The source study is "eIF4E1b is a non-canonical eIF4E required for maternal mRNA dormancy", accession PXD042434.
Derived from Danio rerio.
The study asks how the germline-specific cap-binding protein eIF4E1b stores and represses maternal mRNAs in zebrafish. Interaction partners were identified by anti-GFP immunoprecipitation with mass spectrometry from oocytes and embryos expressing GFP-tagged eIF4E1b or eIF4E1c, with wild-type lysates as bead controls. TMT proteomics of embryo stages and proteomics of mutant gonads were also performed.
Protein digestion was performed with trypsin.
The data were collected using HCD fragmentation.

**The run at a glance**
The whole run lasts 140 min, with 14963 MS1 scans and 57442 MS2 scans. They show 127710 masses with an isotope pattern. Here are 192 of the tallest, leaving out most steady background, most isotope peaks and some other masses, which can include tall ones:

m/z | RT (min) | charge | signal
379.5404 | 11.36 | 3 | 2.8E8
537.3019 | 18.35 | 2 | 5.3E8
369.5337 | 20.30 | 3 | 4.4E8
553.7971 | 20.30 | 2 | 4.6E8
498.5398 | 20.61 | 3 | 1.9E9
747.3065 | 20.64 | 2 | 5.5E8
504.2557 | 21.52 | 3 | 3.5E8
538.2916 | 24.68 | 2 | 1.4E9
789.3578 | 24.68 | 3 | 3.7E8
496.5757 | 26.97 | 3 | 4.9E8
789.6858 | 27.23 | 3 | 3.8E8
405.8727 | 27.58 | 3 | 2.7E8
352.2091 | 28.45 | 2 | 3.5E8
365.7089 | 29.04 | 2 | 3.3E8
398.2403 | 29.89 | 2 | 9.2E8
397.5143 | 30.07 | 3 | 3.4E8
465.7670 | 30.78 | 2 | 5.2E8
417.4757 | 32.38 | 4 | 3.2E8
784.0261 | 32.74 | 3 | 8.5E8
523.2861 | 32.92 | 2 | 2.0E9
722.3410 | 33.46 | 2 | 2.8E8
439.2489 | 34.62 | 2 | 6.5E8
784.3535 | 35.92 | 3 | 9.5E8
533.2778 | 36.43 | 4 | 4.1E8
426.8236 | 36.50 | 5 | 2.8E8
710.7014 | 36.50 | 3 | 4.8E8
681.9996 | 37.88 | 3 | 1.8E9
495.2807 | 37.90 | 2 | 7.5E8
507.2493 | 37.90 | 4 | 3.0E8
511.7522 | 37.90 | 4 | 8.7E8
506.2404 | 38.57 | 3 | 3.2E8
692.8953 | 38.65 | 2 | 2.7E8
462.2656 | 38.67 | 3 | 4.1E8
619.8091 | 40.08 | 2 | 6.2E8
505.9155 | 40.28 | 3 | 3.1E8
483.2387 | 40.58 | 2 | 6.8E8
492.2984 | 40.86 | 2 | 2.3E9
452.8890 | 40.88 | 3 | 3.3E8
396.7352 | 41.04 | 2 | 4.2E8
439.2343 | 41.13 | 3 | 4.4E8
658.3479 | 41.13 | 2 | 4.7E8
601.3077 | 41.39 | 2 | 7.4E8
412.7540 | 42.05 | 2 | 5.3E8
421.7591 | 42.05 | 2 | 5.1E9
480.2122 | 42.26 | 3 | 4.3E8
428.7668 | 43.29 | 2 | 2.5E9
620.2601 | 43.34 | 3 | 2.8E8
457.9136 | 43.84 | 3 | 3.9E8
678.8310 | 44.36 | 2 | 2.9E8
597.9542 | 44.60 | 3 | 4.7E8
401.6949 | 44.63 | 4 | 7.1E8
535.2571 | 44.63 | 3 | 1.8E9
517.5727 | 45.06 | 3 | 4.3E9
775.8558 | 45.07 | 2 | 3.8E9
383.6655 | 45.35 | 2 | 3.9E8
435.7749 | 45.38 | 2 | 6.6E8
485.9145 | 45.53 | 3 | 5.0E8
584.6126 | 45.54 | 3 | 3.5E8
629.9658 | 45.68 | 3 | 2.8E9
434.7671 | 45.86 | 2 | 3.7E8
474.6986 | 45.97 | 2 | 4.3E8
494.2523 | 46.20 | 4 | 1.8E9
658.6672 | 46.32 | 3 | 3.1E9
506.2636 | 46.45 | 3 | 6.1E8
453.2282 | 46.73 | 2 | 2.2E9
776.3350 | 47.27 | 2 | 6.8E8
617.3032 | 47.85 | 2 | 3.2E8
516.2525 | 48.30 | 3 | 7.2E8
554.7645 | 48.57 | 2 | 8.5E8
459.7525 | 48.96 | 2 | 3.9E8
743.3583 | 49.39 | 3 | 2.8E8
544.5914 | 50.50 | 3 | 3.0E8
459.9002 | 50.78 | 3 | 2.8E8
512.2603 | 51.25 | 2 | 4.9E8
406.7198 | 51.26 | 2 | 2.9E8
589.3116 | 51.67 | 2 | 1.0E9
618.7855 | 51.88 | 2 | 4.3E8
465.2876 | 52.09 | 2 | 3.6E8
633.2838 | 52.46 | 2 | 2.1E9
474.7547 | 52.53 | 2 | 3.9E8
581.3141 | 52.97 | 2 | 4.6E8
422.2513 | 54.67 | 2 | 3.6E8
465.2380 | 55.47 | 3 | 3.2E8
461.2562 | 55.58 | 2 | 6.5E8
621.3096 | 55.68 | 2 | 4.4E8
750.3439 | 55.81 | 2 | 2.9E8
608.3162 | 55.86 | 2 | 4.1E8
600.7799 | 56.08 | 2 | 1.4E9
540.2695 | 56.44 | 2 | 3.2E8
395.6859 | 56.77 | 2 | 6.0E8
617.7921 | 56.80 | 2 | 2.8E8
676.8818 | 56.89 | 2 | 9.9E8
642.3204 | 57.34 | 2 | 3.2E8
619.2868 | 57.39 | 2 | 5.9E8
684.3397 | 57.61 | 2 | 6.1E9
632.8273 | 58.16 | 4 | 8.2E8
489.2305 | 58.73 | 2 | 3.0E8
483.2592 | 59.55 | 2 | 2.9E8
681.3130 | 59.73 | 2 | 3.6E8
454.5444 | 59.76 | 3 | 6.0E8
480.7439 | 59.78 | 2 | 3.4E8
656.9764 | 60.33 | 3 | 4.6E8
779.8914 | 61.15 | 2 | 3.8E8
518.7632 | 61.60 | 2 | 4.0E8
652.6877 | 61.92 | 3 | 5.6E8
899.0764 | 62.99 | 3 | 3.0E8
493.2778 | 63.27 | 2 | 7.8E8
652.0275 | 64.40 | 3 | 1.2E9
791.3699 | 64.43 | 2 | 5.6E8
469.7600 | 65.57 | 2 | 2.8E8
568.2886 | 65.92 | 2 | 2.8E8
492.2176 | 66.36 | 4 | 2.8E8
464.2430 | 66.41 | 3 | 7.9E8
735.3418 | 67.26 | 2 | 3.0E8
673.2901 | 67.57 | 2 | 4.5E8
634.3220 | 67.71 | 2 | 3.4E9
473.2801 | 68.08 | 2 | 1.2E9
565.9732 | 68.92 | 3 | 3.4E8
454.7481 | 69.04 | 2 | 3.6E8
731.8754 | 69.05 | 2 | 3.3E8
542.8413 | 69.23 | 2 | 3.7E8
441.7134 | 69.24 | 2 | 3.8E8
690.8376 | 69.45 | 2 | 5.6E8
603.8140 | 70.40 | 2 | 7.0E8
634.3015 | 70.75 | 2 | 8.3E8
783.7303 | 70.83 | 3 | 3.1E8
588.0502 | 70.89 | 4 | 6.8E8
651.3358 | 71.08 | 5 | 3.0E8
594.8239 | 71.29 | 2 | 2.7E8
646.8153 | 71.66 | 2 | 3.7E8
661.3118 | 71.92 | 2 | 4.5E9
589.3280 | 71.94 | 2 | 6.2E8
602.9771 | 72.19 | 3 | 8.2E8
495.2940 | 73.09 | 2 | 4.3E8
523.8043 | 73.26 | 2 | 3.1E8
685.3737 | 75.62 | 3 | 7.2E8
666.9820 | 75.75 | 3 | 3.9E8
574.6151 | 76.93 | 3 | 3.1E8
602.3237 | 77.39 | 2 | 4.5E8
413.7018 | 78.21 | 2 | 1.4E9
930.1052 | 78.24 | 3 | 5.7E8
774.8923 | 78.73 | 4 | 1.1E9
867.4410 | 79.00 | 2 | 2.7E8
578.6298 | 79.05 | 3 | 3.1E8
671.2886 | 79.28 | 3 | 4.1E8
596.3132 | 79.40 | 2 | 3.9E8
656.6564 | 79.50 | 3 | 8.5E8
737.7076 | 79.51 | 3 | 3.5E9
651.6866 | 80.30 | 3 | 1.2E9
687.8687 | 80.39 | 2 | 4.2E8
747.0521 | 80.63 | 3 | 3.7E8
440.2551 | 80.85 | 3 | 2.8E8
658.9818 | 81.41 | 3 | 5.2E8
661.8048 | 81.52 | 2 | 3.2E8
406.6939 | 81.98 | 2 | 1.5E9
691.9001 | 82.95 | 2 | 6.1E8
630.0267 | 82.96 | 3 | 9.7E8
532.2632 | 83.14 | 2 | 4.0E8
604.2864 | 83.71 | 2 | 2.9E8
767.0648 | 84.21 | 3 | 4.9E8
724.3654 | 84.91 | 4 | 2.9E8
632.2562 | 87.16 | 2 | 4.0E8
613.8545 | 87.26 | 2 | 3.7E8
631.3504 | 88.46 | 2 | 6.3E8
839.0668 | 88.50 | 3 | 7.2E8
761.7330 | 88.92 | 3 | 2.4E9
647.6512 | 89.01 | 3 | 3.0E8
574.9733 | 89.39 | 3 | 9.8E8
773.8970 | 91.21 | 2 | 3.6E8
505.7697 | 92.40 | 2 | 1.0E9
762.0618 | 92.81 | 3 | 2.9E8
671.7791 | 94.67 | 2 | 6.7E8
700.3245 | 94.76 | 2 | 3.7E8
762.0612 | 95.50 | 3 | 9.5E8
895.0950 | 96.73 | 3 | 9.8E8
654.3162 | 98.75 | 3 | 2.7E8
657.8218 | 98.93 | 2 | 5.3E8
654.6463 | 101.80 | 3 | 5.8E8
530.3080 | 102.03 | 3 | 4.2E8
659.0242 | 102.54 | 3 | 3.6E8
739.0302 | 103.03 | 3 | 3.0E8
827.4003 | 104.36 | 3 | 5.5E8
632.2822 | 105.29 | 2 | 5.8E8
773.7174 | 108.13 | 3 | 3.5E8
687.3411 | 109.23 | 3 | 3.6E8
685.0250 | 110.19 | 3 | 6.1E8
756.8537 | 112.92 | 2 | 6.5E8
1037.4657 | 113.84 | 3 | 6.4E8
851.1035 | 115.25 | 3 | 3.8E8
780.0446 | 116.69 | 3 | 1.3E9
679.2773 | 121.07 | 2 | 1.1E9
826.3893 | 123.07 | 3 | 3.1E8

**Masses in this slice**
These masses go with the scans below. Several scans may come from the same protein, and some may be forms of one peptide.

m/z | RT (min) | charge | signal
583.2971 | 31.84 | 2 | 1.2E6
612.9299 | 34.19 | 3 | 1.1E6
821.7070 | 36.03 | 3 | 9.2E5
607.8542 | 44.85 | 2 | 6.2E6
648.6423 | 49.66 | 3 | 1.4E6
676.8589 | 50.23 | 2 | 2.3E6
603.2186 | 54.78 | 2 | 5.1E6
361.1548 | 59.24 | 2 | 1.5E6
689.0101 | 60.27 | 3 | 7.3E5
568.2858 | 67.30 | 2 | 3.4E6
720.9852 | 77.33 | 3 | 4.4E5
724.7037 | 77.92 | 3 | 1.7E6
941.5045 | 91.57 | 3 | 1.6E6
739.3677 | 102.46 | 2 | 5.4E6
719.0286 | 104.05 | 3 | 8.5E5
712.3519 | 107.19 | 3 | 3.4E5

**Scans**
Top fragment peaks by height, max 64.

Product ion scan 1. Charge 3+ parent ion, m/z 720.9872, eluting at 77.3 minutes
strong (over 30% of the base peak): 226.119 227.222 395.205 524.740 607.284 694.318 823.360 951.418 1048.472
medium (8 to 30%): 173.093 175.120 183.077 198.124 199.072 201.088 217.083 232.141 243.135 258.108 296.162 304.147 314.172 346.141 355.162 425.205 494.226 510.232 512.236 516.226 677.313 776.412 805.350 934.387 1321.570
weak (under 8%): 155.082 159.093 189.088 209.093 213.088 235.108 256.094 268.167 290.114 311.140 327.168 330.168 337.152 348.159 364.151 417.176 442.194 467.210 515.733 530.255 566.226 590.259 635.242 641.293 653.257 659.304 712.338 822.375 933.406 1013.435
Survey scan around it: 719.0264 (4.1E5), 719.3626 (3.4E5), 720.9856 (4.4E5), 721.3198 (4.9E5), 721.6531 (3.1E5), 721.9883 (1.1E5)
Suggested sequence: EALESFYGSEPQESPDYGR, very high, 99%
Peak assignments: 173.09: a2+, 175.12: y1+, 183.08: b2-H2O+, 189.09: int ES-CO, 198.12: int PQ-CO, 199.07: int ES-H2O, 201.09: b2+, 213.09: int PD, 217.08: int ES, 226.12: int PQ, 232.14: y2+, 235.11: int SF, 243.14: int LE, 258.11: int QE, 296.16: b3-H2O+, 304.15: y5++, 311.14: int FY, 314.17: b3+, 330.17: int LES, 337.15: int EPQ-H2O, 346.14: int ESF-H2O, 355.16: int EPQ, 364.15: int ESF, 395.21: y3+, 425.21: b4-H2O+, 442.19: int SEPQ, 467.21: y8-H2O++, 510.23: y4+, 512.24: b5-H2O+, 515.73: y9-H2O++, 516.23: y9-NH3++, 524.74: y9++, 590.26: y5-NH3+, 607.28: y5+, 659.30: b6-H2O+, 677.31: b6+, 694.32: y6+, 805.35: y7-H2O+, 822.38: b7-H2O+, 823.36: y7+, 933.41: y8-H2O+, 934.39: y8-NH3+, 951.42: y8+, 1048.47: y9+, 1321.57: y12+

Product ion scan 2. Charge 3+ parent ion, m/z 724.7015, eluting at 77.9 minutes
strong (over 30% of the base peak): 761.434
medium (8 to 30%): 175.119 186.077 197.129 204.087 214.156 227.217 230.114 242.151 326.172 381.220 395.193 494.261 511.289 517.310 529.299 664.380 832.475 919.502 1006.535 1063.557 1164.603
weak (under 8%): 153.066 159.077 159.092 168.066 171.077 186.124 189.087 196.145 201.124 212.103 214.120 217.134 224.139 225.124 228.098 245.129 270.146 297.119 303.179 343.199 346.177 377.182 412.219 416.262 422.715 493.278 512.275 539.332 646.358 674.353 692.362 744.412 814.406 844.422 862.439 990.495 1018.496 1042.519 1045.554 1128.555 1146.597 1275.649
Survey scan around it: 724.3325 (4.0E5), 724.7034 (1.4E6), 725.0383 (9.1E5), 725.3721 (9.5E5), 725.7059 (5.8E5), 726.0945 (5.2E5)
Suggested sequence: QITSVYSTQTGSSAPFTLQR, very high, 99%
Peak assignments: 159.08: int TG, 171.08: int TS-H2O, 175.12: y1+, 189.09: int TS, 212.10: int TQ-H2O, 214.16: a2+, 217.13: int PF-CO, 224.14: b2-H2O+, 225.12: b2-NH3+, 230.11: int TQ, 242.15: b2+, 245.13: int PF, 303.18: y2+, 326.17: b3-NH3+, 343.20: b3+, 346.18: int PFT, 381.22: y6++, 412.22: b4-H2O+, 416.26: y3+, 511.29: b5-H2O+, 512.28: b5-NH3+, 517.31: y4+, 529.30: b5+, 664.38: y5+, 674.35: b6-H2O+, 692.36: b6+, 744.41: y6-NH3+, 761.43: y6+, 832.48: y7+, 862.44: b8-H2O+, 919.50: y8+, 990.50: b9-H2O+, 1006.54: y9+, 1045.55: y10-H2O+, 1063.56: y10+, 1146.60: y11-H2O+, 1164.60: y11+

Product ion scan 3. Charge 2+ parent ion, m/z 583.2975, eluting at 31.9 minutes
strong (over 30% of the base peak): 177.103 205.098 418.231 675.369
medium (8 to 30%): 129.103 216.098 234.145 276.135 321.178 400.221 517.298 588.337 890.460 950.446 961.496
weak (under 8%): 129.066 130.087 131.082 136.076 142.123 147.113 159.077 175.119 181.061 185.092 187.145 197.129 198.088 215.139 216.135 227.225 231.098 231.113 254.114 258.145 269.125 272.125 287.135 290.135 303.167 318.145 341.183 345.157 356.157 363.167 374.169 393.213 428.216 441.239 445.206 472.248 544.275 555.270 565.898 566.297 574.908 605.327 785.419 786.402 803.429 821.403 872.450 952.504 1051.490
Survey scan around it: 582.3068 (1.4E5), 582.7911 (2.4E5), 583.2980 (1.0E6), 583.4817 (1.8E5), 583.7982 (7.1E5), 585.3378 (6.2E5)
Suggested sequence: GFASQSAVPSSK, very high, 99%
Peak assignments: 129.10: y1-H2O+, 130.09: y1-NH3+, 131.08: int AS-CO, 147.11: y1+, 159.08: int AS, 177.10: a2+, 185.09: int PS, 197.13: int VP, 198.09: int SQ-H2O, 205.10: b2+, 216.10: int SQ, 216.14: y2-H2O+, 234.15: y2+, 254.11: int PSS-H2O, 258.15: int SAV, 269.13: int ASQ-H2O, 272.13: int PSS, 276.14: b3+, 287.14: int ASQ, 303.17: y3-H2O+, 321.18: y3+, 345.16: b4-H2O+, 363.17: b4+, 374.17: int ASQS, 393.21: y8-H2O++, 400.22: y4-H2O+, 418.23: y4+, 472.25: y10-H2O++, 517.30: y5+, 588.34: y6+, 675.37: y7+, 785.42: y8-H2O+, 786.40: y8-NH3+, 803.43: y8+, 872.45: y9-H2O+, 890.46: y9+, 961.50: y10+

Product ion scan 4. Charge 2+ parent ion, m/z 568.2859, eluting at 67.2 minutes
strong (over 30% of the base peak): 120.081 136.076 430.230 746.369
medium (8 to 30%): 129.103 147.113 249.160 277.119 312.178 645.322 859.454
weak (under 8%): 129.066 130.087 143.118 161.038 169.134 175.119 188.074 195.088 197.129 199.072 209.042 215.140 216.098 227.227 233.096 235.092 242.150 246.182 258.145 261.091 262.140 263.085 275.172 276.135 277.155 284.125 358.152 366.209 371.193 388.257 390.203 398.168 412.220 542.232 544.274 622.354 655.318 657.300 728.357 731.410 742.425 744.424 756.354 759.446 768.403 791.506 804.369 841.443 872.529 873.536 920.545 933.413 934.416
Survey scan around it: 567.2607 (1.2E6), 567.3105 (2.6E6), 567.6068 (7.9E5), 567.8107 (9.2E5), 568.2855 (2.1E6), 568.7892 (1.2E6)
Suggested sequence: (ac)-AYLTTNPADK, very high, 99%
Peak assignments: 129.10: y1-H2O+, 130.09: y1-NH3+, 136.08: imm. Y, 147.11: y1+, 197.13: int LT-H2O, 215.14: int LT, 216.10: int TN, 249.16: int YL-CO, 262.14: y2+, 277.12: b2+, 277.16: int YL, 284.13: int PAD, 390.20: b3+, 398.17: int NPAD, 412.22: y4-H2O+, 430.23: y4+, 544.27: y5+, 645.32: y6+, 728.36: y7-H2O+, 746.37: y7+, 841.44: y8-H2O+, 859.45: y8+

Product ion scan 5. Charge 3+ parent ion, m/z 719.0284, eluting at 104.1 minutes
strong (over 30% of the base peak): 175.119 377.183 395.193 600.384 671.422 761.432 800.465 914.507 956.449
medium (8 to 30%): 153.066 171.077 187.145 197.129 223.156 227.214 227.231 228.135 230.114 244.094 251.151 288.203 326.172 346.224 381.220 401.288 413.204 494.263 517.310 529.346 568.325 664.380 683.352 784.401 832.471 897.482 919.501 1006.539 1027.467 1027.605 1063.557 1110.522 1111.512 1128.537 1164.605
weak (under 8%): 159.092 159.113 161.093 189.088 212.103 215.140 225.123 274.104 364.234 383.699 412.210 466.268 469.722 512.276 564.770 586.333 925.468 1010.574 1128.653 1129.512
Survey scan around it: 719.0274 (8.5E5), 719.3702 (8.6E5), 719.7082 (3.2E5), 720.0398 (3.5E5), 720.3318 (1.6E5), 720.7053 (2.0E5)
Relative to scan 2, the neutral mass is about 17.02 Da lighter. The peaks in common include scan 2's y5+, y6+, y6++, y7+, y8+, y9+, y10+ and y11+. Shifted by that mass: that scan's b3+ to 326.17, b5+ to 512.28.
Suggested sequence: (pyro)-QITSVYSTQTGSSAPFTLQR, very high, 99%
Peak assignments: 175.12: y1+, 197.13: a2+, 225.12: b2+, 326.17: b3+, 381.22: y6++, 395.19: b4-H2O+, 413.20: b4+, 494.26: b5-H2O+, 512.28: b5+, 517.31: y4+, 664.38: y5+, 761.43: y6+, 832.47: y7+, 919.50: y8+, 1006.54: y9+, 1063.56: y10+, 1164.61: y11+
Probably co-isolated: HILGFDTGDATLNEAAQILR (3+, m/z 719.05): 251.15: b2+, 288.20: y2+, 364.23: b3+, 401.29: y3+, 529.35: y4+, 568.33: b5+, 600.38: y5+, 671.42: y6+, 683.35: b6+, 784.40: b7+, 800.47: y7+, 914.51: y8+, 956.45: b9+, 1128.54: b11+

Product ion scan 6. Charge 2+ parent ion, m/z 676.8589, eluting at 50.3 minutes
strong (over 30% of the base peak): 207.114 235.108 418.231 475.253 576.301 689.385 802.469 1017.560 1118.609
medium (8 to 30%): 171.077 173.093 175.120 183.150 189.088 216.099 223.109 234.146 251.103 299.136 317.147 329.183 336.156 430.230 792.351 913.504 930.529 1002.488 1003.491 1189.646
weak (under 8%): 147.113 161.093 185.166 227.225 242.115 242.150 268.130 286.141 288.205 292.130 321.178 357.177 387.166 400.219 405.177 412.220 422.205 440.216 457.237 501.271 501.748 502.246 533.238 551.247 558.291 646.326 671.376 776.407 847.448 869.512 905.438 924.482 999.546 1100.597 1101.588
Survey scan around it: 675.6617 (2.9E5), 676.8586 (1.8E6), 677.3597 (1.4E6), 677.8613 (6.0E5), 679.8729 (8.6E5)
Suggested sequence: YATSQLITGPSSK, very high, 99%
Peak assignments: 147.11: y1+, 161.09: int TS-CO, 171.08: int TS-H2O, 173.09: int AT, 189.09: int TS, 207.11: a2+, 216.10: int SQ, 234.15: y2+, 235.11: b2+, 242.12: int GPS, 242.15: int QL, 299.14: int TSQ-H2O, 317.15: int TSQ, 321.18: y3+, 329.18: int SQL, 336.16: b3+, 400.22: y4-H2O+, 405.18: b4-H2O+, 418.23: y4+, 430.23: int TSQL, 475.25: y5+, 533.24: b5-H2O+, 551.25: b5+, 558.29: y6-H2O+, 576.30: y6+, 646.33: b6-H2O+, 671.38: y7-H2O+, 689.39: y7+, 802.47: y8+, 913.50: y9-NH3+, 930.53: y9+, 999.55: y10-H2O+, 1017.56: y10+, 1100.60: y11-H2O+, 1101.59: y11-NH3+, 1118.61: y11+, 1189.65: y12+

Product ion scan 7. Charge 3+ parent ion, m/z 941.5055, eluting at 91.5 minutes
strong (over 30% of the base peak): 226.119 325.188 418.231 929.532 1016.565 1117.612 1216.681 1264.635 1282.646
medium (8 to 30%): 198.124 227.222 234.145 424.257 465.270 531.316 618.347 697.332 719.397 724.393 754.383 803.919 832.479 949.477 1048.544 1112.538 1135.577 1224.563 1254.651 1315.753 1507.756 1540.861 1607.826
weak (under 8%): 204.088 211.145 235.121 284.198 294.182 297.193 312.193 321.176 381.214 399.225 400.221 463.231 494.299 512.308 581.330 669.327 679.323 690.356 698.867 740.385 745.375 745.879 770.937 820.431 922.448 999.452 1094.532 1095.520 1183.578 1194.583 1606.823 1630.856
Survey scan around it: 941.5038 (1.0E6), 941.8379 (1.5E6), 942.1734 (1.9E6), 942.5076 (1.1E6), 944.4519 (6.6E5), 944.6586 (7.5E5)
Suggested sequence: VALGSSAPHEVSFPQVVTSPLTSLPSSK, very high, 99%
Peak assignments: 198.12: int PQ-CO, 211.15: int PL, 226.12: int PQ, 234.15: y2+, 235.12: int PH, 284.20: b3+, 294.18: int PLT-H2O, 312.19: int PLT, 321.18: y3+, 325.19: int PQV, 399.23: int TSPL, 400.22: y4-H2O+, 418.23: y4+, 424.26: int PQVV, 463.23: int PHEV, 465.27: y9++, 512.31: int PLTSL, 531.32: y5+, 618.35: y6+, 690.36: b14++, 697.33: int PHEVSF, 719.40: y7+, 745.38: b15-H2O++, 745.88: b15-H2O++ isotope, 754.38: b15++, 770.94: y15++, 803.92: b16++, 820.43: b9+, 832.48: y8+, 929.53: y9+, 949.48: b10+, 1016.57: y10+, 1048.54: b11+, 1117.61: y11+, 1135.58: b12+, 1216.68: y12+, 1254.65: a13+, 1264.64: b13-H2O+, 1282.65: b13+, 1315.75: y13+, 1507.76: b15+, 1540.86: y15+, 1606.82: b16+, 1607.83: b16+ isotope

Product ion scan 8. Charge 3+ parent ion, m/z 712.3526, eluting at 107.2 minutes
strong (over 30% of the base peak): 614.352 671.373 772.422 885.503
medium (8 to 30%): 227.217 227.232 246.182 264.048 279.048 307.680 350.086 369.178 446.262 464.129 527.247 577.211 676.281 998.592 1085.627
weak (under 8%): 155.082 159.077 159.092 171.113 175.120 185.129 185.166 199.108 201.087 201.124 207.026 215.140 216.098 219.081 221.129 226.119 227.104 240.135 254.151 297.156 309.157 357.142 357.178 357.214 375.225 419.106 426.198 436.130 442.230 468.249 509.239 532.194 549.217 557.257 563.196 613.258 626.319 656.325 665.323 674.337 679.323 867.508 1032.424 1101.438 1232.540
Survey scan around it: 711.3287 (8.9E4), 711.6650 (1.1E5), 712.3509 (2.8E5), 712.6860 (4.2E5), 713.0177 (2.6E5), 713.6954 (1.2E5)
Suggested sequence: GGC[+45.9877]EAIVDTGTSLITGPAAEVK, high, 90%
Peak assignments: 155.08: int GP, 159.08: int TG, 185.13: int AI, 201.09: int EA, 201.12: int SL, 207.03: int GC[+45.9877], 215.14: int IT, 226.12: int GPA, 240.14: int PAA, 246.18: y2+, 264.05: b3+, 279.05: int C[+45.9877]E, 297.16: int GPAA, 307.68: y6++, 350.09: int C[+45.9877]EA, 357.21: y3-H2O+, 369.18: int PAAE, 375.23: y3+, 436.13: a5+, 446.26: y4+, 464.13: b5+, 468.25: int PAAEV, 549.22: a6+, 577.21: b6+, 614.35: y6+, 671.37: y7+, 674.34: y20+++, 676.28: b7+, 772.42: y8+, 885.50: y9+, 998.59: y10+, 1032.42: b11-H2O+, 1085.63: y11+, 1232.54: b13-H2O+

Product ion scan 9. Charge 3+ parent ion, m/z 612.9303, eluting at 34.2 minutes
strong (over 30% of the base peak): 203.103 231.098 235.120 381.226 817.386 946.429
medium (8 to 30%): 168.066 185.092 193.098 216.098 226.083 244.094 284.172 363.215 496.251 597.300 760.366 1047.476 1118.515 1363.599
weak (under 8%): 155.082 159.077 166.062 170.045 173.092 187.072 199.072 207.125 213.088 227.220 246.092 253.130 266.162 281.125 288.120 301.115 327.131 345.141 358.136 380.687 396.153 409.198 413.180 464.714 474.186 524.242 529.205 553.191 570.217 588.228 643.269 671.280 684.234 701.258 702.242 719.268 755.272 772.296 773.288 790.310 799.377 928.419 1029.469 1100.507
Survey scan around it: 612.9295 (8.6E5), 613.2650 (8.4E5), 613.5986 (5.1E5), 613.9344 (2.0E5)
Suggested sequence: TENEGGMATEGYTDPHK, very high, 99%
Peak assignments: 155.08: int AT-H2O, 159.08: int EG-CO, 173.09: int AT, 187.07: int EG, 203.10: a2+, 207.13: int PH-CO, 213.09: b2-H2O+, 216.10: int EN-CO, 226.08: int EN-H2O, 231.10: b2+, 235.12: int PH, 244.09: int EN, 246.09: int GGM, 266.16: y2-H2O+, 284.17: y2+, 288.12: int TEG, 301.12: int NEG, 327.13: b3-H2O+, 345.14: b3+, 358.14: int NEGG, 363.22: y3-H2O+, 380.69: y6++, 381.23: y3+, 409.20: y7++, 464.71: y8-H2O++, 474.19: b4+, 496.25: y4+, 524.24: y9++, 570.22: b6-H2O+, 588.23: b6+, 597.30: y5+, 701.26: b7-H2O+, 702.24: b7-NH3+, 719.27: b7+, 760.37: y6+, 772.30: b8-H2O+, 790.31: b8+, 799.38: y7-H2O+, 817.39: y7+, 928.42: y8-H2O+, 946.43: y8+, 1029.47: y9-H2O+, 1047.48: y9+, 1100.51: y10-H2O+, 1118.52: y10+, 1363.60: y13+

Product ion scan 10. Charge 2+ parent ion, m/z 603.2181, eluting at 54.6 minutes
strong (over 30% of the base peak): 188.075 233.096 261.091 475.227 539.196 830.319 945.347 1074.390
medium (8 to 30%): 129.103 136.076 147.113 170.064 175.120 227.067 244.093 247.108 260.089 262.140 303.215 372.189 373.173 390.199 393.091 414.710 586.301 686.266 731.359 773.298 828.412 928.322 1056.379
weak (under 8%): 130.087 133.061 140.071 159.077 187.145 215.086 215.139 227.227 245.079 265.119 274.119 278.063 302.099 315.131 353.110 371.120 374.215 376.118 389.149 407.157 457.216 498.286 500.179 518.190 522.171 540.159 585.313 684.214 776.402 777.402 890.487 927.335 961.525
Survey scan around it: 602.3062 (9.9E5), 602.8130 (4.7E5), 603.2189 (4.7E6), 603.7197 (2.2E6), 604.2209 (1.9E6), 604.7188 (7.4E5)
Suggested sequence: MEDGSFC[+45.9877]QDK, high, 90%
Peak assignments: 129.10: y1-H2O+, 130.09: y1-NH3+, 147.11: y1+, 227.07: int ED-H2O, 233.10: a2+, 244.09: int QD, 245.08: int ED, 260.09: int DGS, 261.09: b2+, 262.14: y2+, 278.06: int C[+45.9877]Q, 302.10: int EDG, 372.19: y3-H2O+, 373.17: y3-NH3+, 376.12: b3+, 390.20: y3+, 393.09: int C[+45.9877]QD, 407.16: int DGSF, 522.17: y4-NH3+, 539.20: y4+, 540.16: int FC[+45.9877]QD, 686.27: y5+, 773.30: y6+, 830.32: y7+, 927.34: y8-H2O+, 928.32: y8-NH3+, 945.35: y8+, 1056.38: y9-H2O+, 1074.39: y9+

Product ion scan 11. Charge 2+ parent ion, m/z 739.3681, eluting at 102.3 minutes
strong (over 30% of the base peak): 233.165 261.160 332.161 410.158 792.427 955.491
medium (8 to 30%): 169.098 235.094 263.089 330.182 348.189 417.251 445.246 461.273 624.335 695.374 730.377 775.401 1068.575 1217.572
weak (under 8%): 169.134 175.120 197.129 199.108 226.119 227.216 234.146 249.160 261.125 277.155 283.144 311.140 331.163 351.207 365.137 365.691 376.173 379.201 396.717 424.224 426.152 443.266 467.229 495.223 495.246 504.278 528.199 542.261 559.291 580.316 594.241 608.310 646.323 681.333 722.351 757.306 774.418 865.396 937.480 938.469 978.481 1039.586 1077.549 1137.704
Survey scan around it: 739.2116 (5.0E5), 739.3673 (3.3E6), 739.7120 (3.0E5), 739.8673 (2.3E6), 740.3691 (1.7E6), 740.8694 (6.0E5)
Suggested sequence: FLC[+45.9877]IYPAYINSK, high, 90%
Peak assignments: 169.10: int PA, 233.17: a2+, 234.15: y2+, 235.09: int LC[+45.9877]-CO, 249.16: int IY-CO, 261.13: int YP, 261.16: b2+, 263.09: int LC[+45.9877], 277.16: int IY, 330.18: y3-H2O+, 331.16: y3-NH3+, 332.16: int YPA, 348.19: y3+, 376.17: int LC[+45.9877]I, 396.72: y7++, 410.16: b3+, 426.15: int C[+45.9877]IY, 443.27: y4-H2O+, 445.25: int IYPA, 461.27: y4+, 495.22: int YPAY, 559.29: int PAYIN, 624.34: y5+, 646.32: int PAYINS, 695.37: y6+, 774.42: y7-H2O+, 775.40: y7-NH3+, 792.43: y7+, 937.48: y8-H2O+, 938.47: y8-NH3+, 955.49: y8+, 1068.58: y9+, 1217.57: y10+

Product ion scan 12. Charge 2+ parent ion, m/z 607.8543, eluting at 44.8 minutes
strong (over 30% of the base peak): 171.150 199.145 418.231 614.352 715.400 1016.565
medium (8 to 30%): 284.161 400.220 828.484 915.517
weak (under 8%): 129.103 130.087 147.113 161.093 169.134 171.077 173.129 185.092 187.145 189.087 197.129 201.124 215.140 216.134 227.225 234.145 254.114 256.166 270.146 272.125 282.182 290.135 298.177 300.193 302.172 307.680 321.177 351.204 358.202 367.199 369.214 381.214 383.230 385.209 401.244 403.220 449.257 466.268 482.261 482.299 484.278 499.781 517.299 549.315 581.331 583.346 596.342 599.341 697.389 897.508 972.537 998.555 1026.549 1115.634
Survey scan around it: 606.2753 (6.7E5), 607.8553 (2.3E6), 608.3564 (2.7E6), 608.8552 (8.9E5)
Suggested sequence: VVTSLTPVPSSK, very high, 99%
Peak assignments: 129.10: y1-H2O+, 130.09: y1-NH3+, 147.11: y1+, 161.09: int TS-CO, 169.13: int PV-CO, 171.08: int TS-H2O, 171.15: a2+, 173.13: int VT-CO, 185.09: int PS, 187.15: int LT-CO, 189.09: int TS, 197.13: int PV, 199.15: b2+, 201.12: int VT, 215.14: int LT, 216.13: y2-H2O+, 234.15: y2+, 254.11: int PSS-H2O, 272.13: int PSS, 282.18: b3-H2O+, 284.16: int VPS, 298.18: int TPV, 300.19: b3+, 302.17: int TSL, 307.68: y6++, 321.18: y3+, 358.20: y7++, 369.21: b4-H2O+, 381.21: int PVPS, 400.22: y4-H2O+, 401.24: int VTSL, 403.22: int TSLT, 418.23: y4+, 449.26: y9-H2O++, 482.30: b5-H2O+, 499.78: y10-H2O++, 517.30: y5+, 549.32: y11-H2O++, 583.35: b6-H2O+, 596.34: y6-H2O+, 599.34: parent-NH3++, 614.35: y6+, 697.39: y7-H2O+, 715.40: y7+, 828.48: y8+, 897.51: y9-H2O+, 915.52: y9+, 998.56: y10-H2O+, 1016.57: y10+, 1115.63: y11+

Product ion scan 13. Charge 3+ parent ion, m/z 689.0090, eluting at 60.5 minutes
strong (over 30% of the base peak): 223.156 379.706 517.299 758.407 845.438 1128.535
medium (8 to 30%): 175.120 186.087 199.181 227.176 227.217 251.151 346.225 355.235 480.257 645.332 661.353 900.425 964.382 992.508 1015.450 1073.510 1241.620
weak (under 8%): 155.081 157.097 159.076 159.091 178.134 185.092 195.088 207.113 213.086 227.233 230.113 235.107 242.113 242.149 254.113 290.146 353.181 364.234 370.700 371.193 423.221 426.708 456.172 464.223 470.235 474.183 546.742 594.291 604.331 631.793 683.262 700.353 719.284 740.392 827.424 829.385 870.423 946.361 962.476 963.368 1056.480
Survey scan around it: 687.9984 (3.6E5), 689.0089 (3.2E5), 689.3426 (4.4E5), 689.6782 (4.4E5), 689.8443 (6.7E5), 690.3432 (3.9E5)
Suggested sequence: LLQTEDSTGQFSPGSPSSVK, high, 90%
Peak assignments: 155.08: int PG, 157.10: int SP-CO, 159.08: int TG, 185.09: int SP, 186.09: int GQ, 199.18: a2+, 207.11: int FS-CO, 227.18: b2+, 230.11: int QT, 235.11: int FS, 242.11: int SPG, 242.15: int LQ, 355.24: b3+, 370.70: y8-H2O++, 371.19: y8-NH3++, 379.71: y8++, 423.22: y9++, 474.18: int QTED, 517.30: y5+, 604.33: y6+, 661.35: y7+, 700.35: b6+, 740.39: y8-H2O+, 758.41: y8+, 827.42: y9-H2O+, 845.44: y9+, 870.42: b8-H2O+, 992.51: y10+, 1056.48: b10-NH3+, 1073.51: b10+

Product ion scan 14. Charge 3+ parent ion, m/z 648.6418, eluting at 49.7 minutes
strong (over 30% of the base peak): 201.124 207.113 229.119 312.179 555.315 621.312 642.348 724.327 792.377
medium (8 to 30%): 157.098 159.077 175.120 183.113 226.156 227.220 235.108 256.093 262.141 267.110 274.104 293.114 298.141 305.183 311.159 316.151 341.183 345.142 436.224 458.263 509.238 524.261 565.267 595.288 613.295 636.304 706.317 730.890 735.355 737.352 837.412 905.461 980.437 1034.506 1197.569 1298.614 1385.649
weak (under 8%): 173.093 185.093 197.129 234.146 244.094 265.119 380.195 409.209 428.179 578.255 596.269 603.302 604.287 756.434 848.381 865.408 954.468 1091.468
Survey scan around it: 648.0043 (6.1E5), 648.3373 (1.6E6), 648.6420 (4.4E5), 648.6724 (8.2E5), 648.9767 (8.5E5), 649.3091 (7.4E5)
Suggested sequence: IDSAATSTYEIGNPPDHR, very high, 99%
Peak assignments: 159.08: int SA, 173.09: int AT, 175.12: y1+, 201.12: a2+, 229.12: b2+, 256.09: int DSA-H2O, 265.12: int TY, 274.10: int DSA, 293.11: int YE, 298.14: b3-H2O+, 311.16: y5++, 312.18: y2+, 316.15: b3+, 345.14: int DSAA, 509.24: y9-NH3++, 524.26: y4+, 603.30: y5-H2O+, 604.29: y5-NH3+, 621.31: y5+, 735.36: y6+, 792.38: y7+, 905.46: y8+, 1034.51: y9+, 1197.57: y10+, 1298.61: y11+, 1385.65: y12+

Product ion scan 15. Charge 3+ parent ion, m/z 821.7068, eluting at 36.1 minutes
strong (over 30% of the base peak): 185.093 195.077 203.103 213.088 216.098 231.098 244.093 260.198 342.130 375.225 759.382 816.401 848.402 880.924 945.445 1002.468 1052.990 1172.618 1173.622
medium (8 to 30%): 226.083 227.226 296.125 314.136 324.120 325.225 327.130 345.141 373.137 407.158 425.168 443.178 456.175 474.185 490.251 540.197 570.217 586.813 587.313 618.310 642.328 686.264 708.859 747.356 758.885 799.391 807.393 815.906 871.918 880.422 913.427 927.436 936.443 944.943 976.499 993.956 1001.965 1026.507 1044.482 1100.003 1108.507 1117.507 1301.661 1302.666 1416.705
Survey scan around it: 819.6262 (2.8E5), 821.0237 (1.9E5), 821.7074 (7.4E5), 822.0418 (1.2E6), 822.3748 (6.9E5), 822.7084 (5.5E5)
Suggested sequence: no confident match

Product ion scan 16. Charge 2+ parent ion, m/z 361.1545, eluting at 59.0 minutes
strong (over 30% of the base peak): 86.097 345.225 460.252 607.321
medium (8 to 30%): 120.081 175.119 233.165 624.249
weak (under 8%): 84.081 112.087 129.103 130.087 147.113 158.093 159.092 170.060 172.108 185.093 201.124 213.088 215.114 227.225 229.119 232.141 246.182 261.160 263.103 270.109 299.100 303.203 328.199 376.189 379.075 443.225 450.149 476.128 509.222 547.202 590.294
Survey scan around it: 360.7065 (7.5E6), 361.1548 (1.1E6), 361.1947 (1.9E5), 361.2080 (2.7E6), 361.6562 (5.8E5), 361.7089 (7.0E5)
Suggested sequence: unassigned

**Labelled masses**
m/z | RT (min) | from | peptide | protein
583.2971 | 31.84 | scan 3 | GFASQSAVPSSK | Uncharacterized protein zgc:173837 (A0A8M9Q6F4)
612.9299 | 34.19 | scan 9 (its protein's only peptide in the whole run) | TENEGGMATEGYTDPHK | hnrnpl2 (rests on one peptide)
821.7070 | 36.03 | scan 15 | unlabelled | -
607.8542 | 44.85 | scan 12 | VVTSLTPVPSSK | a variant or close relative of si:dkey-172k15.19
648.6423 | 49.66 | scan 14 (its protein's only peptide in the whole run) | IDSAATSTYEIGNPPDHR | acp1 (rests on one peptide)
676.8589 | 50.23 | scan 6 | YATSQLITGPSSK | Uncharacterized protein zgc:173837 (A0A8M9Q6F4)
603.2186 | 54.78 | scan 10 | MEDGSFC[+45.9877]QDK | srp19
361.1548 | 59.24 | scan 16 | unlabelled | -
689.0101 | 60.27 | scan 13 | LLQTEDSTGQFSPGSPSSVK | Uncharacterized protein zgc:173837 (A0A8M9Q6F4)
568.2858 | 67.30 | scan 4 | (ac)-AYLTTNPADK | srp19
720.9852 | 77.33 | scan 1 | EALESFYGSEPQESPDYGR | aldh3b1
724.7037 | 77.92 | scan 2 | QITSVYSTQTGSSAPFTLQR | Uncharacterized protein zgc:173837 (A0A8M9Q6F4)
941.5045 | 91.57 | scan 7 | VALGSSAPHEVSFPQVVTSPLTSLPSSK | Uncharacterized protein zgc:173837 (A0A8M9Q6F4)
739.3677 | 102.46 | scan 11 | FLC[+45.9877]IYPAYINSK | srp19
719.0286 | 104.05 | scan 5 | (pyro)-QITSVYSTQTGSSAPFTLQR | Uncharacterized protein zgc:173837 (A0A8M9Q6F4)
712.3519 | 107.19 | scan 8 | GGC[+45.9877]EAIVDTGTSLITGPAAEVK | ctsd

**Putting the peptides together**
- Scans 2, 3, 5, 6, 7 and 13: 5 peptides of Uncharacterized protein zgc:173837 (zgc:173837, A0A8M9Q6F4). These scans cover residues 204-216, 269-280, 310-337, 455-474 and 956-975 of its 998 residues.
- Scans 4, 10 and 11: 3 peptides of Signal recognition particle 19 kDa protein (srp19, Q7T3C9). These scans cover residues 2-11, 14-25 and 86-95 of its 141 residues.